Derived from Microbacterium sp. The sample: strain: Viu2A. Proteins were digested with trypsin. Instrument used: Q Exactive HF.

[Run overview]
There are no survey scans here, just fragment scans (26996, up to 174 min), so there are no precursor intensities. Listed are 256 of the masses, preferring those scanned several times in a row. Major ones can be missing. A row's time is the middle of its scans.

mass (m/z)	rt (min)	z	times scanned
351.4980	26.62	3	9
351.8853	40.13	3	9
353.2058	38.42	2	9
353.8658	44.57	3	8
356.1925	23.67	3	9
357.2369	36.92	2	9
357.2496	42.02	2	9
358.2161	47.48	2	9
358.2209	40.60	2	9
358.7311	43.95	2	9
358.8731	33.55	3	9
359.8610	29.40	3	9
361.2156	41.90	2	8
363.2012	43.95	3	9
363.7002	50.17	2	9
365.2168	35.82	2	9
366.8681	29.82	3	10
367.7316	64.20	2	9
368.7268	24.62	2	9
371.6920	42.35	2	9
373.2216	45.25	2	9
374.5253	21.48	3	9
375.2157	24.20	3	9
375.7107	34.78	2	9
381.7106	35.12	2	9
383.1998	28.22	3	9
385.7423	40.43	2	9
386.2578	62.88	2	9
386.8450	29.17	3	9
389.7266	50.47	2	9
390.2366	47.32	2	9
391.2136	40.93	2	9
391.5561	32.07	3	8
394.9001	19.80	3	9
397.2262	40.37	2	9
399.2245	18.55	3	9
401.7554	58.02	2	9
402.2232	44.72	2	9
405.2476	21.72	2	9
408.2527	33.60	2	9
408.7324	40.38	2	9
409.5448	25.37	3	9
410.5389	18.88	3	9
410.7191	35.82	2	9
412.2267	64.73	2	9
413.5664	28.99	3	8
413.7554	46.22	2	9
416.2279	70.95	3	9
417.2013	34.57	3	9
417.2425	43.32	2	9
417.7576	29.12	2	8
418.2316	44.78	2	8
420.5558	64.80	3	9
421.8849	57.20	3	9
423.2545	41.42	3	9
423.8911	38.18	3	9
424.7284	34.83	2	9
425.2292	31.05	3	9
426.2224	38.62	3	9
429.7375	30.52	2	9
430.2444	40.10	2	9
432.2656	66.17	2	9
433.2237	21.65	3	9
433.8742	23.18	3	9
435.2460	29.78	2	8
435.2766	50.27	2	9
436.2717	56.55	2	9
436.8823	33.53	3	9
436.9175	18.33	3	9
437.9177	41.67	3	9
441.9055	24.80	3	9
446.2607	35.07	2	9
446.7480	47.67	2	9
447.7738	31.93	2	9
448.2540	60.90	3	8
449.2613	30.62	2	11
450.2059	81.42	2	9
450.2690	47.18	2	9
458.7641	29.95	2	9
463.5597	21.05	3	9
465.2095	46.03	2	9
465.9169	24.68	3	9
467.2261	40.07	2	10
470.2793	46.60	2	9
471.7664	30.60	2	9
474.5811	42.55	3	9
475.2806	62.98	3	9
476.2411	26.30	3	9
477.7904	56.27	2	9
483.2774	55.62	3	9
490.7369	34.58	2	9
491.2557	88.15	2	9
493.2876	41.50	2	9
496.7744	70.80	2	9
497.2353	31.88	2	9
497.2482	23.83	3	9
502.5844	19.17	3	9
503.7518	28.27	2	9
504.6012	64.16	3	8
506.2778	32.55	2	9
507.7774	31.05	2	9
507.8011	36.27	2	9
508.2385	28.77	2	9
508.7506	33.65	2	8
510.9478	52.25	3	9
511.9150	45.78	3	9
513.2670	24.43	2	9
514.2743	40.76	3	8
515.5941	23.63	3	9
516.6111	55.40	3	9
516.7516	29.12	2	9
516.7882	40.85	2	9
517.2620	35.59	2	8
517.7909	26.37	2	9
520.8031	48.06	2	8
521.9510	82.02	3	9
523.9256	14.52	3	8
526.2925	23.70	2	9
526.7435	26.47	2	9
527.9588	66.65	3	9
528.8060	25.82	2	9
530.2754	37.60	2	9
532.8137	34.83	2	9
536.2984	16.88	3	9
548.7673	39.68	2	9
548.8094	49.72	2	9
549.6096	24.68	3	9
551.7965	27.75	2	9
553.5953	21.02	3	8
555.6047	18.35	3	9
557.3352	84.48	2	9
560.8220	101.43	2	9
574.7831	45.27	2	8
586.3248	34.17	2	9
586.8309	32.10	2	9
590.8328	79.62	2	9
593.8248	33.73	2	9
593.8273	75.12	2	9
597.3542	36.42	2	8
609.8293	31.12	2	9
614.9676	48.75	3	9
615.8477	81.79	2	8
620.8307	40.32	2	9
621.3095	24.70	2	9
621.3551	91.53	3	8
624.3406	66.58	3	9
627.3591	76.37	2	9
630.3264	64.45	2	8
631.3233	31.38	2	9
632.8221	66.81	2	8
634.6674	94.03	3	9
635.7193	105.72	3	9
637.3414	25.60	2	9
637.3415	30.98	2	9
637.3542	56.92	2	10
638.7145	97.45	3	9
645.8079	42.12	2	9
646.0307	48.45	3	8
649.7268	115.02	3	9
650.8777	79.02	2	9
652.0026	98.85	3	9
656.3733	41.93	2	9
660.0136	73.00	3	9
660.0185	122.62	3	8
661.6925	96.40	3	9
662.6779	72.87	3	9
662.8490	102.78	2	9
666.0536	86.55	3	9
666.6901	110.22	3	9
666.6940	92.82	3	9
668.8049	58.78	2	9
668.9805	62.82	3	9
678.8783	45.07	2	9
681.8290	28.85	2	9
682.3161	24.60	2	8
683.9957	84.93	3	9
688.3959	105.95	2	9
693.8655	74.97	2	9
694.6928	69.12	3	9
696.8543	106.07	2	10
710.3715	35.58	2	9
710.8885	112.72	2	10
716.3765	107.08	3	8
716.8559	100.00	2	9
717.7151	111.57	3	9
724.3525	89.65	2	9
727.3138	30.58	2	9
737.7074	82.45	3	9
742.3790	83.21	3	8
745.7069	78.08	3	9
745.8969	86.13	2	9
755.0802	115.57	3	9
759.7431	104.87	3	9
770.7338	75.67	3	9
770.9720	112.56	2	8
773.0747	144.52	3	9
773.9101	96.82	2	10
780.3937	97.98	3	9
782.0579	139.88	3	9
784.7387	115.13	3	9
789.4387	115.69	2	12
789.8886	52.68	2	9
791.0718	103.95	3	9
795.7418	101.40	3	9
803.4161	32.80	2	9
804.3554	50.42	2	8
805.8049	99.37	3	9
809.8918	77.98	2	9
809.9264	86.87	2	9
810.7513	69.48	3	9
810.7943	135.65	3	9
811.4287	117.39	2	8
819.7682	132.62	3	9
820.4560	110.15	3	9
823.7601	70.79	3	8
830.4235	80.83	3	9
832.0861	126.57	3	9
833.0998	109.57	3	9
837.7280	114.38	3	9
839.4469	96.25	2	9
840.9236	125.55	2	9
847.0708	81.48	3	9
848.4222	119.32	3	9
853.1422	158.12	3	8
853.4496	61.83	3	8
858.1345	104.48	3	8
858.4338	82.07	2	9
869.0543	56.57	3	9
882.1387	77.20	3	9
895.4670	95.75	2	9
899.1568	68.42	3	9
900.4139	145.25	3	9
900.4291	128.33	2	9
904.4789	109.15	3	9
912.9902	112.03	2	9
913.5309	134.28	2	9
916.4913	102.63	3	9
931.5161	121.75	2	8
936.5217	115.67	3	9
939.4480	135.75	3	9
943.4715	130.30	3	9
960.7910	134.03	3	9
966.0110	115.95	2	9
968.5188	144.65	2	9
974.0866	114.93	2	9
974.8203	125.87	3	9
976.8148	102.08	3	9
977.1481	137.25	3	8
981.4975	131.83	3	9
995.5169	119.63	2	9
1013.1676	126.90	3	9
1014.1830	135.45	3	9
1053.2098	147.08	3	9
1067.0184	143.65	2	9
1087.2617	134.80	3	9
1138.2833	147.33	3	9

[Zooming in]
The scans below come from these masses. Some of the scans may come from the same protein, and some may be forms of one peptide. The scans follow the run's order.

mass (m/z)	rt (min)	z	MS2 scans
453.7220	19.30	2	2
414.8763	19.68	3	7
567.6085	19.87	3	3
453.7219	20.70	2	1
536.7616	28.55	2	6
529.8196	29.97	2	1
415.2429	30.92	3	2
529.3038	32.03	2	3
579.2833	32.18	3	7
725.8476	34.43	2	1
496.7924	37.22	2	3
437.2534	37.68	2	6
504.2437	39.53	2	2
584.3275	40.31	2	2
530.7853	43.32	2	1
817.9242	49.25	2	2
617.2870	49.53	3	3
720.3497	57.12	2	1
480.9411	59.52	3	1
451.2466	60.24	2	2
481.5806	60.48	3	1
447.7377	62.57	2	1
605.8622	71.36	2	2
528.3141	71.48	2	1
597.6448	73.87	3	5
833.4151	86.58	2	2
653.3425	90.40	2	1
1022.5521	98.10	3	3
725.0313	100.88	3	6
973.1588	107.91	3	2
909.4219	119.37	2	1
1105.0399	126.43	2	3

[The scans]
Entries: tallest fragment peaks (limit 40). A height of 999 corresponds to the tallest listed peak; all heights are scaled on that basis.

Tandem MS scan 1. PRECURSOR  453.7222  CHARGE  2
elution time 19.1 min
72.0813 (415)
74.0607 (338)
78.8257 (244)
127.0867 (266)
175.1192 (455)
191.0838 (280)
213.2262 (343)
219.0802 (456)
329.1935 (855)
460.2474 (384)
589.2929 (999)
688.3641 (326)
Interpreted peaks:
- imm V, 72.0813
- y1, 175.1192
- a2, 191.0838
- b2, 219.0802
- y4, 460.2474
- y5, 589.2929
- y6, 688.3641
Putative peptide: M[Oxidation]AVEAVDR
Certainty: 99%
Lower-ranked matches: -

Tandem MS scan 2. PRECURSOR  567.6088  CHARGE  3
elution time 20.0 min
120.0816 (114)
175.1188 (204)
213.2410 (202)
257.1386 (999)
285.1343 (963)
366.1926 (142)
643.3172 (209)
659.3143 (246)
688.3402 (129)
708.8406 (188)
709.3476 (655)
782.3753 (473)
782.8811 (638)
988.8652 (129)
Interpreted peaks:
- imm F, 120.0816
- y1, 175.1188
- a2, 257.1386
- b2, 285.1343
- b3-H2O, 366.1926
- y11++, 659.3143
- y5, 688.3402
- y12++, 708.8406
- y13++, 782.3753
- y13++ iso1, 782.8811
Putative peptide: HFVAEASRDQEQQR
Certainty: 90%
Lower-ranked matches: -

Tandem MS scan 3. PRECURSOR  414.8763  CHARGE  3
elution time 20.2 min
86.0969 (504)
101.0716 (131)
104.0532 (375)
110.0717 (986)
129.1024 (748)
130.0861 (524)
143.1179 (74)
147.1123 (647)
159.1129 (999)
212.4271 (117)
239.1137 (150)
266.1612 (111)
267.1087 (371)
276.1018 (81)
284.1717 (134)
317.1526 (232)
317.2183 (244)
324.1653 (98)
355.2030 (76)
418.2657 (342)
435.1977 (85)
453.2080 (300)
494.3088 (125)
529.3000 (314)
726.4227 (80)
Interpreted peaks:
- imm L/I, 86.0969
- imm Q, 101.0716
- imm M, 104.0532
- imm H, 110.0717
- y1-H2O, 129.1024
- y1-NH3, 130.0861
- y1, 147.1123
- y3++, 159.1129
- internal-HE-CO, 239.1137
- internal-HE, 267.1087
- internal-M[Oxidation]Q, 276.1018
- y3, 317.2183
- b3, 324.1653
- y4, 418.2657
- b4-H2O, 435.1977
- b4, 453.2080
- y5-NH3, 529.3000
Putative peptide: SVHEPM[Oxidation]QTGIK
Certainty: 99%
Lower-ranked matches: -

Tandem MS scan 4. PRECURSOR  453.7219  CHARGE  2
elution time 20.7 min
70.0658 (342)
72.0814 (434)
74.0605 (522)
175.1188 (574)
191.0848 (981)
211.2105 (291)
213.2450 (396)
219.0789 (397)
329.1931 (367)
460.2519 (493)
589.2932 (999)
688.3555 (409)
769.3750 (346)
The same precursor as scan 1, but 2 min later. Shared peaks include scan 1's b2, y1, y4, y5 and y6.
Interpreted peaks:
- imm V, 72.0814
- y1, 175.1188
- a2, 191.0848
- b2, 219.0789
- y4, 460.2519
- y5, 589.2932
- y6, 688.3555
Putative peptide: M[Oxidation]AVEAVDR
Certainty: 99%
Lower-ranked matches: -

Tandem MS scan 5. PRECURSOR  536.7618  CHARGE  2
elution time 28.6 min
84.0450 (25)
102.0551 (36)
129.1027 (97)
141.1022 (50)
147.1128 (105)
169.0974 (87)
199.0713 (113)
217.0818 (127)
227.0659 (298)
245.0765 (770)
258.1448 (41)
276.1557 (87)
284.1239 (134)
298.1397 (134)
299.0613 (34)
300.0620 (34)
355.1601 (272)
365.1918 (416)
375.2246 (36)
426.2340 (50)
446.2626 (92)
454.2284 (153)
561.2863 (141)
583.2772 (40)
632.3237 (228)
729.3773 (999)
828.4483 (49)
Interpreted peaks:
- imm E-H2O, 84.0450
- a1, 102.0551
- y1-H2O, 129.1027
- internal-PA-CO, 141.1022
- y1, 147.1128
- internal-PA, 169.0974
- a2, 217.0818
- b2-H2O, 227.0659
- b2, 245.0765
- y2-H2O, 258.1448
- y2, 276.1557
- internal-PAD, 284.1239
- internal-PADA, 355.1601
- y7++, 365.1918
- y3, 375.2246
- y4, 446.2626
- internal-PADAV, 454.2284
- y5, 561.2863
- y6, 632.3237
- y7, 729.3773
- y8, 828.4483
Putative peptide: EDVPADAVEK
Certainty: 99%
Lower-ranked matches: -

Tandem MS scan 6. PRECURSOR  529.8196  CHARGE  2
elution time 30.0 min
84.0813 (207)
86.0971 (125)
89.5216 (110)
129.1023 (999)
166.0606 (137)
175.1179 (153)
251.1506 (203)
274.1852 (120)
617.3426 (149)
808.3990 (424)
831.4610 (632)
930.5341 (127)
Interpreted peaks:
- imm K-NH3, 84.0813
- imm L/I, 86.0971
- y1, 175.1179
- y5, 617.3426
- y7, 831.4610
- y8, 930.5341
Putative peptide: KVTINLQSR
Certainty: 99%
Lower-ranked matches: -

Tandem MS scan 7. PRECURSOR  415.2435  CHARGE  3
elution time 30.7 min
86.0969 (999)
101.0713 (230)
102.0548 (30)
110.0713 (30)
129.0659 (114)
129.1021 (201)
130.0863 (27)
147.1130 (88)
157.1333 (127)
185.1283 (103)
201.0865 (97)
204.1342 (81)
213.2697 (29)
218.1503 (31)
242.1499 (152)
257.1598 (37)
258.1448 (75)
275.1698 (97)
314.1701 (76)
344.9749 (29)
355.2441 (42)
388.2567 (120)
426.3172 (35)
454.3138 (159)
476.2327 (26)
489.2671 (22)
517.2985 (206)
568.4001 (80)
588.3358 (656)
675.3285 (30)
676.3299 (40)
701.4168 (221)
Interpreted peaks:
- imm L/I, 86.0969
- y1-H2O, 129.1021
- y1-NH3, 130.0863
- y1, 147.1130
- y2, 204.1342
- y5, 489.2671
- y6, 588.3358
Putative peptide: RSLLWVTPSGK
Certainty: 90%
Lower-ranked matches: -

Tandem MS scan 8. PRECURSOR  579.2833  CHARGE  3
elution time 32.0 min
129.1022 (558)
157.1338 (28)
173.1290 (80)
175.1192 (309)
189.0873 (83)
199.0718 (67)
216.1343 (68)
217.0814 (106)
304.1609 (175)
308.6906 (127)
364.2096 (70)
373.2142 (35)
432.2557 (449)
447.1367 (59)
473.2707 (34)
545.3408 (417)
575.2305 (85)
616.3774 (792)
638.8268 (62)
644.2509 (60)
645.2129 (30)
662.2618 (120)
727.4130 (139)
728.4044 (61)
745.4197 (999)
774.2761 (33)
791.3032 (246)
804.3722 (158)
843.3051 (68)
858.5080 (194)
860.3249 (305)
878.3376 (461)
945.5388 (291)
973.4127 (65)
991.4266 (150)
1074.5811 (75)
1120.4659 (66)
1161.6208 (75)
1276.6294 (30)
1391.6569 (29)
Interpreted peaks:
- y1, 175.1192
- internal-SE-CO, 189.0873
- internal-SE-H2O, 199.0718
- b2, 216.1343
- internal-SE, 217.0814
- y2, 304.1609
- y5++, 308.6906
- y6-H2O++, 364.2096
- y6++, 373.2142
- y3, 432.2557
- internal-SEDD, 447.1367
- y8++, 473.2707
- y4, 545.3408
- b5, 575.2305
- y5, 616.3774
- y11++, 638.8268
- b6-H2O, 644.2509
- b6, 662.2618
- y6-H2O, 727.4130
- y6, 745.4197
- b7-NH3, 774.2761
- b7, 791.3032
- y14++, 804.3722
- y7, 858.5080
- b8-H2O, 860.3249
- b8, 878.3376
- y8, 945.5388
- b9-H2O, 973.4127
- b9, 991.4266
- y9, 1074.5811
- b10, 1120.4659
- y10, 1161.6208
- y11, 1276.6294
- y12, 1391.6569
Putative peptide: KSEDDSESIEALKER
Certainty: 99%
Lower-ranked matches: -

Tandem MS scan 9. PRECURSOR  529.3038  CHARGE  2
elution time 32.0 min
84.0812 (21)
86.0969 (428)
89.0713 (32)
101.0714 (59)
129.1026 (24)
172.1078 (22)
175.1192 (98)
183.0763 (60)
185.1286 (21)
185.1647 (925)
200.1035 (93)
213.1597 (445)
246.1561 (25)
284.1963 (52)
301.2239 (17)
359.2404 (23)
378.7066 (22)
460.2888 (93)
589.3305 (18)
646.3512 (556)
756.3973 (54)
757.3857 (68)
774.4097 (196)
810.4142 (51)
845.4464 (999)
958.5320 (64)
Interpreted peaks:
- imm L/I, 86.0969
- imm Q, 101.0714
- internal-AQ-CO, 172.1078
- y1, 175.1192
- internal-IA, 185.1286
- a2, 185.1647
- internal-AQ, 200.1035
- b2, 213.1597
- y2, 246.1561
- b3, 284.1963
- y3, 359.2404
- y7-H2O++, 378.7066
- y4, 460.2888
- y5, 589.3305
- y6, 646.3512
- y7-H2O, 756.3973
- y7-NH3, 757.3857
- y7, 774.4097
- y8, 845.4464
- y9, 958.5320
Putative peptide: VIAQGETLAR
Certainty: 99%
Lower-ranked matches: -

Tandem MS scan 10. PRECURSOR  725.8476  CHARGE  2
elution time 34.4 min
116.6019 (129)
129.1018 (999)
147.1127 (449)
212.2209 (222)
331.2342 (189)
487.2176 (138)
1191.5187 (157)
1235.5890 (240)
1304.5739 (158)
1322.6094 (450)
Interpreted peaks:
- y1-H2O, 129.1018
- y1, 147.1127
- y3, 331.2342
- b9-H2O++, 487.2176
- b11, 1191.5187
- b12, 1304.5739
- y12, 1322.6094
Putative peptide: KSEDDSESIEALK
Certainty: 90%
Lower-ranked matches: -

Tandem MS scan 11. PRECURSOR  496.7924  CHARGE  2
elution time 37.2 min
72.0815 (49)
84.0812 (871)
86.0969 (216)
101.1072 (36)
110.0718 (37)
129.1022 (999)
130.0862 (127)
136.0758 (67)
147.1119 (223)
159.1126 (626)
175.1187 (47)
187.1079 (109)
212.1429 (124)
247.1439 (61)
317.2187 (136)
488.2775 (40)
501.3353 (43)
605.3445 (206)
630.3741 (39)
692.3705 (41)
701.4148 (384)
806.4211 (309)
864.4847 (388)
Interpreted peaks:
- imm K-NH3, 84.0812
- imm L/I, 86.0969
- a1, 101.1072
- y1-H2O, 129.1022
- y1-NH3, 130.0862
- imm Y, 136.0758
- y1, 147.1119
- y3, 317.2187
- p-NH3++, 488.2775
- y5, 501.3353
- y6, 630.3741
- y7, 701.4148
- y8, 864.4847
Putative peptide: KYAEALGLK
Certainty: 99%
Lower-ranked matches: -

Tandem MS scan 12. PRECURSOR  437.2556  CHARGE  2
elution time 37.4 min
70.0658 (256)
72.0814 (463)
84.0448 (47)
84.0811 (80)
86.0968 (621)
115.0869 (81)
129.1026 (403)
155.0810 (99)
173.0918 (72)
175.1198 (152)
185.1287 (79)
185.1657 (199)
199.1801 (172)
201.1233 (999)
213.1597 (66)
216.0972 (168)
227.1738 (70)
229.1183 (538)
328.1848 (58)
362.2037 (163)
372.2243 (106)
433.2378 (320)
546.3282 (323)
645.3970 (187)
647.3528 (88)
Interpreted peaks:
- imm V, 72.0814
- imm Q-NH3, 84.0448
- imm K-NH3, 84.0811
- imm L/I, 86.0968
- y1-H2O, 129.1026
- internal-IA, 185.1287
- internal-LV-CO, 185.1657
- a2, 201.1233
- internal-LV, 213.1597
- internal-SQ, 216.0972
- b2, 229.1183
- b3, 328.1848
- y3, 362.2037
- y4, 433.2378
- y5, 546.3282
- y6, 645.3970
Putative peptide: DLVIASQK
Certainty: 99%
Lower-ranked matches: -

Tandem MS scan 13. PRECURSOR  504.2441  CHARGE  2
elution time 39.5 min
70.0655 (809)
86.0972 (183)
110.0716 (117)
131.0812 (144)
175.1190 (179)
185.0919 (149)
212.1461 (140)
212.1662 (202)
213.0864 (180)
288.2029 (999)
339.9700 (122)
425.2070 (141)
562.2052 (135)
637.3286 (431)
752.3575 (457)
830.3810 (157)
Interpreted peaks:
- imm P, 70.0655
- imm L/I, 86.0972
- a2, 131.0812
- y1, 175.1190
- internal-SP, 185.0919
- internal-PD, 213.0864
- y2, 288.2029
- y7++, 425.2070
- y5, 637.3286
- y6, 752.3575
Putative peptide: ASPDYADIR
Certainty: 99%
Lower-ranked matches: -

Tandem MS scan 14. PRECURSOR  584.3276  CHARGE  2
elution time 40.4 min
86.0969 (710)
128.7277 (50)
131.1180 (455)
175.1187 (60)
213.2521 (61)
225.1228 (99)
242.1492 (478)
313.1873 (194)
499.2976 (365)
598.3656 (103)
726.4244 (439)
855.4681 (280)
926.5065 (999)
Interpreted peaks:
- imm L/I, 86.0969
- y1, 175.1187
- b3, 242.1492
- b4, 313.1873
- y9, 855.4681
- y10, 926.5065
Putative peptide: GIAAAAAADPIAR
Certainty: 90%
Lower-ranked matches: -

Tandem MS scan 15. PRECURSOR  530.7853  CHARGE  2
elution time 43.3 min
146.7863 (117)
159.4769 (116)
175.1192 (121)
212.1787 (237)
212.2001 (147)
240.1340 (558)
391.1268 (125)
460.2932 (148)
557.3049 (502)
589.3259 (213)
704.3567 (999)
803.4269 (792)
Interpreted peaks:
- y1, 175.1192
- b3-H2O, 240.1340
- y4, 460.2932
- y5, 589.3259
- y6, 704.3567
- y7, 803.4269
Putative peptide: GTVVDETALR
Certainty: 99%
Lower-ranked matches: -

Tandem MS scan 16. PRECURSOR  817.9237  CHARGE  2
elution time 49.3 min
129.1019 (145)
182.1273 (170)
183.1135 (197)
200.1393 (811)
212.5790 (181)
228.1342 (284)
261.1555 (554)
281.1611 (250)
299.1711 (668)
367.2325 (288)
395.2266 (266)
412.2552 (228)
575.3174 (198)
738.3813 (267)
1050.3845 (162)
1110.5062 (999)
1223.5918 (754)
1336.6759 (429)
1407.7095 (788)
Interpreted peaks:
- y1-H2O, 129.1019
- a2, 200.1393
- b2, 228.1342
- y2, 261.1555
- b3-H2O, 281.1611
- b3, 299.1711
- b4-NH3, 395.2266
- b4, 412.2552
- y5, 575.3174
- y6, 738.3813
- y9, 1110.5062
- y10, 1223.5918
- y11, 1336.6759
- y12, 1407.7095
Putative peptide: QVALLEQDYAKDNK
Certainty: 99%
Lower-ranked matches: -

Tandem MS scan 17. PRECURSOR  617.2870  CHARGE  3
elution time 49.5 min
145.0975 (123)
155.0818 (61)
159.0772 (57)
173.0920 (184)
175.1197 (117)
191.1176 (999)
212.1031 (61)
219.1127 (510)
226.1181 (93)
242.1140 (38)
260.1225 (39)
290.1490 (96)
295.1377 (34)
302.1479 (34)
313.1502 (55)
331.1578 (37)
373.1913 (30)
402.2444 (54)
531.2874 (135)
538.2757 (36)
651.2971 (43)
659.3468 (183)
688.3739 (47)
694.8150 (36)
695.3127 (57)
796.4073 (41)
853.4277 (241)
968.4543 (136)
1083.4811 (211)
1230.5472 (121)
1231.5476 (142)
Interpreted peaks:
- internal-AT-CO, 145.0975
- internal-AT-H2O, 155.0818
- internal-AS, 159.0772
- internal-AT, 173.0920
- y1, 175.1197
- a2, 191.1176
- b2, 219.1127
- internal-TAS-H2O, 242.1140
- internal-TAS, 260.1225
- b3, 290.1490
- b4-H2O, 373.1913
- y3, 402.2444
- y4, 531.2874
- y11++, 651.2971
- y5, 659.3468
- y12++, 694.8150
- y12++ iso1, 695.3127
- y6, 796.4073
- y7, 853.4277
- y8, 968.4543
- y9, 1083.4811
- y10, 1230.5472
- y10 iso1, 1231.5476
Putative peptide: AFATASAFDDGHQEQVR
Certainty: 99%
Lower-ranked matches: -

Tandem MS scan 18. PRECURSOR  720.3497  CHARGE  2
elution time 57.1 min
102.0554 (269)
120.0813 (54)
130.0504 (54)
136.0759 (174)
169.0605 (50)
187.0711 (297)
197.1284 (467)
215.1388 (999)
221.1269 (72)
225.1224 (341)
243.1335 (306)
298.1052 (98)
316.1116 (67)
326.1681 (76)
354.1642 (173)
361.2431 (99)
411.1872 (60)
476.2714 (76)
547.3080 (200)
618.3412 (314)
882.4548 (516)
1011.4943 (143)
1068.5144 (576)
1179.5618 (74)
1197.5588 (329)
Interpreted peaks:
- a1, 102.0554
- imm Y, 136.0759
- internal-EG-H2O, 169.0605
- internal-EG, 187.0711
- a2, 215.1388
- b2-H2O, 225.1224
- b2, 243.1335
- internal-EGE, 316.1116
- b3-H2O, 354.1642
- y3, 361.2431
- b4-H2O, 411.1872
- y4, 476.2714
- y5, 547.3080
- y6, 618.3412
- y8, 882.4548
- y9, 1011.4943
- y10, 1068.5144
- y11-H2O, 1179.5618
- y11, 1197.5588
Putative peptide: ELEGEYTAADTLK
Certainty: 99%
Lower-ranked matches: -

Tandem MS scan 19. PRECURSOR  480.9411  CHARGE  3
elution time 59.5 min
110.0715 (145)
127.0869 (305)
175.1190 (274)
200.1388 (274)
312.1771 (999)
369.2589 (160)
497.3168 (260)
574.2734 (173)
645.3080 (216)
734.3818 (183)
Interpreted peaks:
- imm H, 110.0715
- b2-NH3++, 127.0869
- y1, 175.1190
- y2, 312.1771
- b3, 369.2589
- b4, 497.3168
- y4, 574.2734
- y5, 645.3080
Putative peptide: RIVQVSLAFDHR
Certainty: 99%
Lower-ranked matches: -

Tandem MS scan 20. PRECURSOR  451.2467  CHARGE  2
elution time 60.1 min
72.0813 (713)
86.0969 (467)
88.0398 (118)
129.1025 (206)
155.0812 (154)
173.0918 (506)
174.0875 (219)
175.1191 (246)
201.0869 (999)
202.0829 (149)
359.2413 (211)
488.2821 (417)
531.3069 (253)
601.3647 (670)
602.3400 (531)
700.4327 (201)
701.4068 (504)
Interpreted peaks:
- imm V, 72.0813
- imm L/I, 86.0969
- a2, 173.0918
- y1, 175.1191
- b2, 201.0869
- y4, 531.3069
- y5, 602.3400
- y6, 701.4068
Putative peptide: AEVAGLWR
Certainty: 80%
Lower-ranked matches: -
Probable second peptide in the scan: NSVLEALR (2+, m/z 451.26): b2 202.0829, y3 359.2413, y4 488.2821, y5 601.3647, y6 700.4327

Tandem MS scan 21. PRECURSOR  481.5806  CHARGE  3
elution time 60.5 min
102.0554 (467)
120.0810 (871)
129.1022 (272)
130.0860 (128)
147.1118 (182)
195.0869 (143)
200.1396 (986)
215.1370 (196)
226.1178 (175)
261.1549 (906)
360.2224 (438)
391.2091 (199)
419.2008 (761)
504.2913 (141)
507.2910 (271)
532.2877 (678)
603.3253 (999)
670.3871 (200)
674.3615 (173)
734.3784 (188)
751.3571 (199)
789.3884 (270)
Interpreted peaks:
- a1, 102.0554
- imm F, 120.0810
- y1-H2O, 129.1022
- y1-NH3, 130.0860
- y1, 147.1118
- internal-GH, 195.0869
- a2, 215.1370
- y2, 261.1549
- y3, 360.2224
- b4-H2O, 419.2008
- y4, 507.2910
- b5-H2O, 532.2877
- b6-H2O, 603.3253
- b7-H2O, 674.3615
- y6, 751.3571
- b8-H2O, 789.3884
Putative peptide: ELGHLAADEFVNK
Certainty: 90%
Lower-ranked matches: -

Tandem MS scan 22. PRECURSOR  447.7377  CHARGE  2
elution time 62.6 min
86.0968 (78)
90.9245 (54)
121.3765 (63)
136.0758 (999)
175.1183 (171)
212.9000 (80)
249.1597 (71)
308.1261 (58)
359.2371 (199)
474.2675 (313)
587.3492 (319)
Interpreted peaks:
- imm L/I, 86.0968
- imm Y, 136.0758
- y1, 175.1183
- b3, 308.1261
- y3, 359.2371
- y4, 474.2675
- y5, 587.3492
Putative peptide: SGYLDALR
Certainty: 99%
Lower-ranked matches: -

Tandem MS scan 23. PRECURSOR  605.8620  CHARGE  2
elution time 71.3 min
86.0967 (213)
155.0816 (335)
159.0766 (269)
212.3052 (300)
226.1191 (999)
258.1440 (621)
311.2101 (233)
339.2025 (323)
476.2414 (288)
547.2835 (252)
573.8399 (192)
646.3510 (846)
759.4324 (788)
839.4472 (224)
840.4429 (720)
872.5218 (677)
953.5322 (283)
Interpreted peaks:
- imm L/I, 86.0967
- b2, 155.0816
- b3, 226.1191
- a4, 311.2101
- b4, 339.2025
- y6, 476.2414
- y7, 547.2835
- y8, 646.3510
- y9, 759.4324
- y10, 872.5218
Putative peptide: GPALLIVAGAGSGK
Certainty: 99%
Lower-ranked matches: -

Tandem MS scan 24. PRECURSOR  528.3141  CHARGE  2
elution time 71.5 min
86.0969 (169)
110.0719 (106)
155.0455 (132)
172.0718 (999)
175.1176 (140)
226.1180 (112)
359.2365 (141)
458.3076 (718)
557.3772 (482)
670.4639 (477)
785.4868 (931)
Interpreted peaks:
- imm L/I, 86.0969
- b2-NH3, 155.0455
- b2, 172.0718
- y1, 175.1176
- y3, 359.2365
- y4, 458.3076
- y5, 557.3772
- y6, 670.4639
- y7, 785.4868
Putative peptide: GNVDLVVLAR
Certainty: 99%
Lower-ranked matches: -

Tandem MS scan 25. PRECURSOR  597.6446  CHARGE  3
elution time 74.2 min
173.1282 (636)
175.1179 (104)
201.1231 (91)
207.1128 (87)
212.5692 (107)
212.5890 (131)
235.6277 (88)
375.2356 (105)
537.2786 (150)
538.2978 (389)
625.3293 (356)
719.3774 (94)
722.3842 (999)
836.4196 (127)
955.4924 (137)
Interpreted peaks:
- a2, 173.1282
- y1, 175.1179
- b2, 201.1231
- y3, 375.2356
- b5, 537.2786
- y4, 538.2978
- y5, 625.3293
- b7-H2O, 719.3774
- y6, 722.3842
- y7, 836.4196
- b9, 955.4924
Putative peptide: SIAQHISFANPSYLSR
Certainty: 99%
Lower-ranked matches: -

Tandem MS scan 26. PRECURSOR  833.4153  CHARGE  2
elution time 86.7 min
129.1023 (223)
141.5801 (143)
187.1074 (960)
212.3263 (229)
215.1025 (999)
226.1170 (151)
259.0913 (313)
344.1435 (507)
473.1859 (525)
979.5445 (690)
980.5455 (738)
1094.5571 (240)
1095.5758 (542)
Interpreted peaks:
- y1-H2O, 129.1023
- a2, 187.1074
- b2, 215.1025
- internal-EE, 259.0913
- b3, 344.1435
- b4, 473.1859
- y9, 979.5445
- y9 iso1, 980.5455
- y10, 1094.5571
Putative peptide: DVEEVDPSSTLALYK
Certainty: 90%
Lower-ranked matches: -

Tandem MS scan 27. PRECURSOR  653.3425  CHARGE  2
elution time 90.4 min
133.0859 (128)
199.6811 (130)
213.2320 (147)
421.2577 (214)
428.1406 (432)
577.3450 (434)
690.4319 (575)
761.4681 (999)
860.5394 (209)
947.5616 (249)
Interpreted peaks:
- y3, 421.2577
- b4-H2O, 428.1406
- y5, 577.3450
- y6, 690.4319
- y7, 761.4681
- y8, 860.5394
- y9, 947.5616
Putative peptide: DDQSVALGVFVR
Certainty: 99%
Lower-ranked matches: -

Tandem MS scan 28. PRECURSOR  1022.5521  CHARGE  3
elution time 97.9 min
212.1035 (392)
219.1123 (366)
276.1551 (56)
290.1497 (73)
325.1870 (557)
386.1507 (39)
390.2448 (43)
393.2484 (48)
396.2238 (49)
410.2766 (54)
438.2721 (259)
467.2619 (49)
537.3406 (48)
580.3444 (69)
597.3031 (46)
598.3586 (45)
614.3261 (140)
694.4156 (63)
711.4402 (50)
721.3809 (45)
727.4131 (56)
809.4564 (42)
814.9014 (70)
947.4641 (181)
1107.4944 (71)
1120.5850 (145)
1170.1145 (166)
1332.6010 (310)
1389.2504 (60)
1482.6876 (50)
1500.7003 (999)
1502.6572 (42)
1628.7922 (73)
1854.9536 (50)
Interpreted peaks:
- internal-PN, 212.1035
- b2, 219.1123
- y2, 276.1551
- b3, 290.1497
- internal-PNL, 325.1870
- internal-PQC[Carbamidomethyl], 386.1507
- internal-APNL, 396.2238
- internal-LKPA, 410.2766
- internal-PNLI, 438.2721
- internal-PNLIV, 537.3406
- b6-NH3, 597.3031
- b6, 614.3261
- y7, 721.3809
- b7, 727.4131
- b8-NH3, 809.4564
- y15++, 814.9014
- y9, 947.4641
- y10, 1107.4944
- y21++, 1120.5850
- y22++, 1170.1145
- y12, 1332.6010
- y14-H2O, 1482.6876
- y14, 1500.7003
- y15, 1628.7922
- y17, 1854.9536
Putative peptide: FAAPNLIVGNTILLKPAPQC[Carbamidomethyl]PESSSAIEK
Certainty: 90%
Lower-ranked matches: -

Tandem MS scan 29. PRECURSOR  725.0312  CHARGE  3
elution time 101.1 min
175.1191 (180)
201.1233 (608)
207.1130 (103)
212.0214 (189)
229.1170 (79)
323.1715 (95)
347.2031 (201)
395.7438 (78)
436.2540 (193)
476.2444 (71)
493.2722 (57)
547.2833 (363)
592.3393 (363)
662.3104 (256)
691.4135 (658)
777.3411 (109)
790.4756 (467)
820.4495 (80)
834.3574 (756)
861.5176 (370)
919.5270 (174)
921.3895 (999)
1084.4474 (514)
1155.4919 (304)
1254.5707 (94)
Interpreted peaks:
- y1, 175.1191
- a2, 201.1233
- b2, 229.1170
- internal-PPQ, 323.1715
- y3, 347.2031
- internal-LPPQ, 436.2540
- y4, 476.2444
- y5, 547.2833
- y6, 662.3104
- y7, 777.3411
- b8, 820.4495
- y8, 834.3574
- b9, 919.5270
- y9, 921.3895
- y10, 1084.4474
- y11, 1155.4919
- y12, 1254.5707
Putative peptide: DLPPQIGVVVAYSGDDAETAR
Certainty: 98%
Lower-ranked matches: -

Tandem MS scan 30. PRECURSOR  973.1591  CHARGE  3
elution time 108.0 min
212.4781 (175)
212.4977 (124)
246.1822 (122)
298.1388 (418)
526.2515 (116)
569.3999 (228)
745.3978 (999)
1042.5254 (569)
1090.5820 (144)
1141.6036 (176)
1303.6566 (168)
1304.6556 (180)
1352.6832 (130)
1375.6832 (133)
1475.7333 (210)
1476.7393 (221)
Interpreted peaks:
- y2, 246.1822
- internal-PAE, 298.1388
- internal-PAEVE, 526.2515
- y5, 569.3999
- b7, 745.3978
- b10, 1042.5254
- b11, 1141.6036
- y11, 1303.6566
- y11 iso1, 1304.6556
- y13, 1475.7333
- y13 iso1, 1476.7393
Putative peptide: RAEVAFAPAEVETATADDFENNPLLVK
Certainty: 90%
Lower-ranked matches: -

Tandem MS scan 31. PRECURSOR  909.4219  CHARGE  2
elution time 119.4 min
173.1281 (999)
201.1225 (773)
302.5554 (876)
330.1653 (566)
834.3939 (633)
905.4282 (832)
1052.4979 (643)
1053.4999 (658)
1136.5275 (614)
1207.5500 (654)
Interpreted peaks:
- a2, 173.1281
- b2, 201.1225
- b3, 330.1653
- y8, 834.3939
- y9, 905.4282
- y10, 1052.4979
- y10 iso1, 1053.4999
Putative peptide: SLEAFAM[Oxidation]FASDLDAASR
Certainty: 90%
Lower-ranked matches: -

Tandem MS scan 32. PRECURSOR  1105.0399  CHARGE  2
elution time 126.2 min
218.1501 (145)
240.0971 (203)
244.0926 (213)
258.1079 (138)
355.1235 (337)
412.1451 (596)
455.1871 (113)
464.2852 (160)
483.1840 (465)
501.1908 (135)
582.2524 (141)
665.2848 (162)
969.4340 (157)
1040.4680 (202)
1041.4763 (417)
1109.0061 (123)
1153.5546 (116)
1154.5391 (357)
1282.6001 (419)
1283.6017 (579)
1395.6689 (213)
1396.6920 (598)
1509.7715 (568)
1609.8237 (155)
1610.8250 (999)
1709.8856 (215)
Interpreted peaks:
- y2, 218.1501
- b2-H2O, 240.0971
- internal-QD, 244.0926
- b2, 258.1079
- b3-H2O, 355.1235
- b4-H2O, 412.1451
- y4, 464.2852
- b5-H2O, 483.1840
- b5, 501.1908
- b6-H2O, 582.2524
- y8, 969.4340
- y9, 1040.4680
- y10, 1153.5546
- y11, 1282.6001
- y11 iso1, 1283.6017
- y12, 1395.6689
- y14, 1609.8237
Putative peptide: EQDGAVTLIELAC[Carbamidomethyl]ETDFVAK
Certainty: 99%
Lower-ranked matches: -

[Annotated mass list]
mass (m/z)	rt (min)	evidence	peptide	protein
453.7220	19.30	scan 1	M[Oxidation]AVEAVDR	2-methylcitrate dehydratase (A0AAD3X4U6)
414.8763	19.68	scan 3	SVHEPM[Oxidation]QTGIK	atpA
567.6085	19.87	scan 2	HFVAEASRDQEQQR	a variant or close relative of pepN
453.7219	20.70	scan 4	M[Oxidation]AVEAVDR	2-methylcitrate dehydratase (A0AAD3X4U6)
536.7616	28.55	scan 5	EDVPADAVEK	tsf
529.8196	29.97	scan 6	KVTINLQSR	coxB
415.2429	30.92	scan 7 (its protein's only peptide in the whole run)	RSLLWVTPSGK	Kojibiose phosphorylase (A0A147ETZ1) (rests on one peptide)
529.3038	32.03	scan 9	VIAQGETLAR	whiA
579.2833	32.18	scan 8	KSEDDSESIEALKER	dUTPase (A0A4Y4BB40)
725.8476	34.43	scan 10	KSEDDSESIEALK	dUTPase (A0A4Y4BB40)
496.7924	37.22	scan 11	KYAEALGLK	Proline--tRNA ligase (A0ACD4B1R3)
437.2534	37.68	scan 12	DLVIASQK	carA
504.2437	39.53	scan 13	ASPDYADIR	Dihydrolipoamide acetyltransferase component of pyruvate dehydrogenase complex (A0A4Y4B106)
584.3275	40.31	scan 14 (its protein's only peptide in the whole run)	GIAAAAAADPIAR	ROK family protein (A0AAJ5VB29) (rests on one peptide)
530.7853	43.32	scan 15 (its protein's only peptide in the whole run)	GTVVDETALR	D-2-hydroxyacid dehydrogenase (A0AAD3X1Q3) (rests on one peptide)
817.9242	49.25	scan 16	QVALLEQDYAKDNK	tsf
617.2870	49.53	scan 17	AFATASAFDDGHQEQVR	pepN
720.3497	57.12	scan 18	ELEGEYTAADTLK	Proline--tRNA ligase (A0ACD4B1R3)
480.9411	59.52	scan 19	RIVQVSLAFDHR	Dihydrolipoamide acetyltransferase component of pyruvate dehydrogenase complex (A0AAD3ZYM6)
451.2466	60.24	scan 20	AEVAGLWR (uncertain)	whiA, if the peptide is right
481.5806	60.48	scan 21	ELGHLAADEFVNK	NAD-dependent succinate-semialdehyde dehydrogenase (A0AAD3X368)
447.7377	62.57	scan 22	SGYLDALR	DNA 3'-5' helicase (A0AAJ5VD16)
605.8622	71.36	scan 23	GPALLIVAGAGSGK	DNA 3'-5' helicase (A0AAJ5VD16)
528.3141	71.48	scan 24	GNVDLVVLAR	purU
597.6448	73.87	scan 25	SIAQHISFANPSYLSR	tsf
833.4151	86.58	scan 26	DVEEVDPSSTLALYK	Glycoside hydrolase family 13 protein (A0AAD3ZY46)
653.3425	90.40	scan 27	DDQSVALGVFVR	pepN
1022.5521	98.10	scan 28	FAAPNLIVGNTILLKPAPQC[Carbamidomethyl]PESSSAIEK	NAD-dependent succinate-semialdehyde dehydrogenase (A0AAD3X368)
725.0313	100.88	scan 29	DLPPQIGVVVAYSGDDAETAR	tsf
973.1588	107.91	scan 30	RAEVAFAPAEVETATADDFENNPLLVK	Proline--tRNA ligase (A0ACD4B1R3)
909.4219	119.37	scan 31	SLEAFAM[Oxidation]FASDLDAASR	atpA
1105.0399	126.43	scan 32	EQDGAVTLIELAC[Carbamidomethyl]ETDFVAK	tsf

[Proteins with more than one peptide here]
- Scans 2, 17 and 27: 3 peptides of Aminopeptidase N (pepN, A0AAD3X676, Microbacterium maritypicum) or of its close relatives.
- Scans 3 and 31: 2 peptides of F0F1 ATP synthase subunit alpha (atpA, A0ACD4B1R8, Microbacterium maritypicum). These scans cover residues 145-155 and 403-419 of its 546 residues.
- Scans 5, 16, 25, 29 and 32: 5 peptides of Translation elongation factor Ts (tsf, A0ACD4B1G6, Microbacterium maritypicum). These scans cover residues 66-85, 159-205 and 238-251 of its 275 residues.
- Scans 8 and 10: 2 peptides of dUTPase (MLI01_19680, A0A4Y4BB40, Microbacterium maritypicum). These scans cover residues 38-52 of its 125 residues.
- Scans 11, 18 and 30: 3 peptides of Proline--tRNA ligase (NMQ05_10590, A0ACD4B1R3, Microbacterium maritypicum). These scans cover residues 274-286, 316-342 and 438-446 of its 585 residues.
- Scans 21 and 28: 2 peptides of NAD-dependent succinate-semialdehyde dehydrogenase (F6W70_03230, A0AAD3X368, Microbacterium maritypicum). These scans cover residues 143-171 and 436-448 of its 454 residues.
- Scans 22 and 23: 2 peptides of DNA 3'-5' helicase (PWF71_04700, A0AAJ5VD16, Microbacterium maritypicum). These scans cover residues 41-54 and 550-557 of its 824 residues.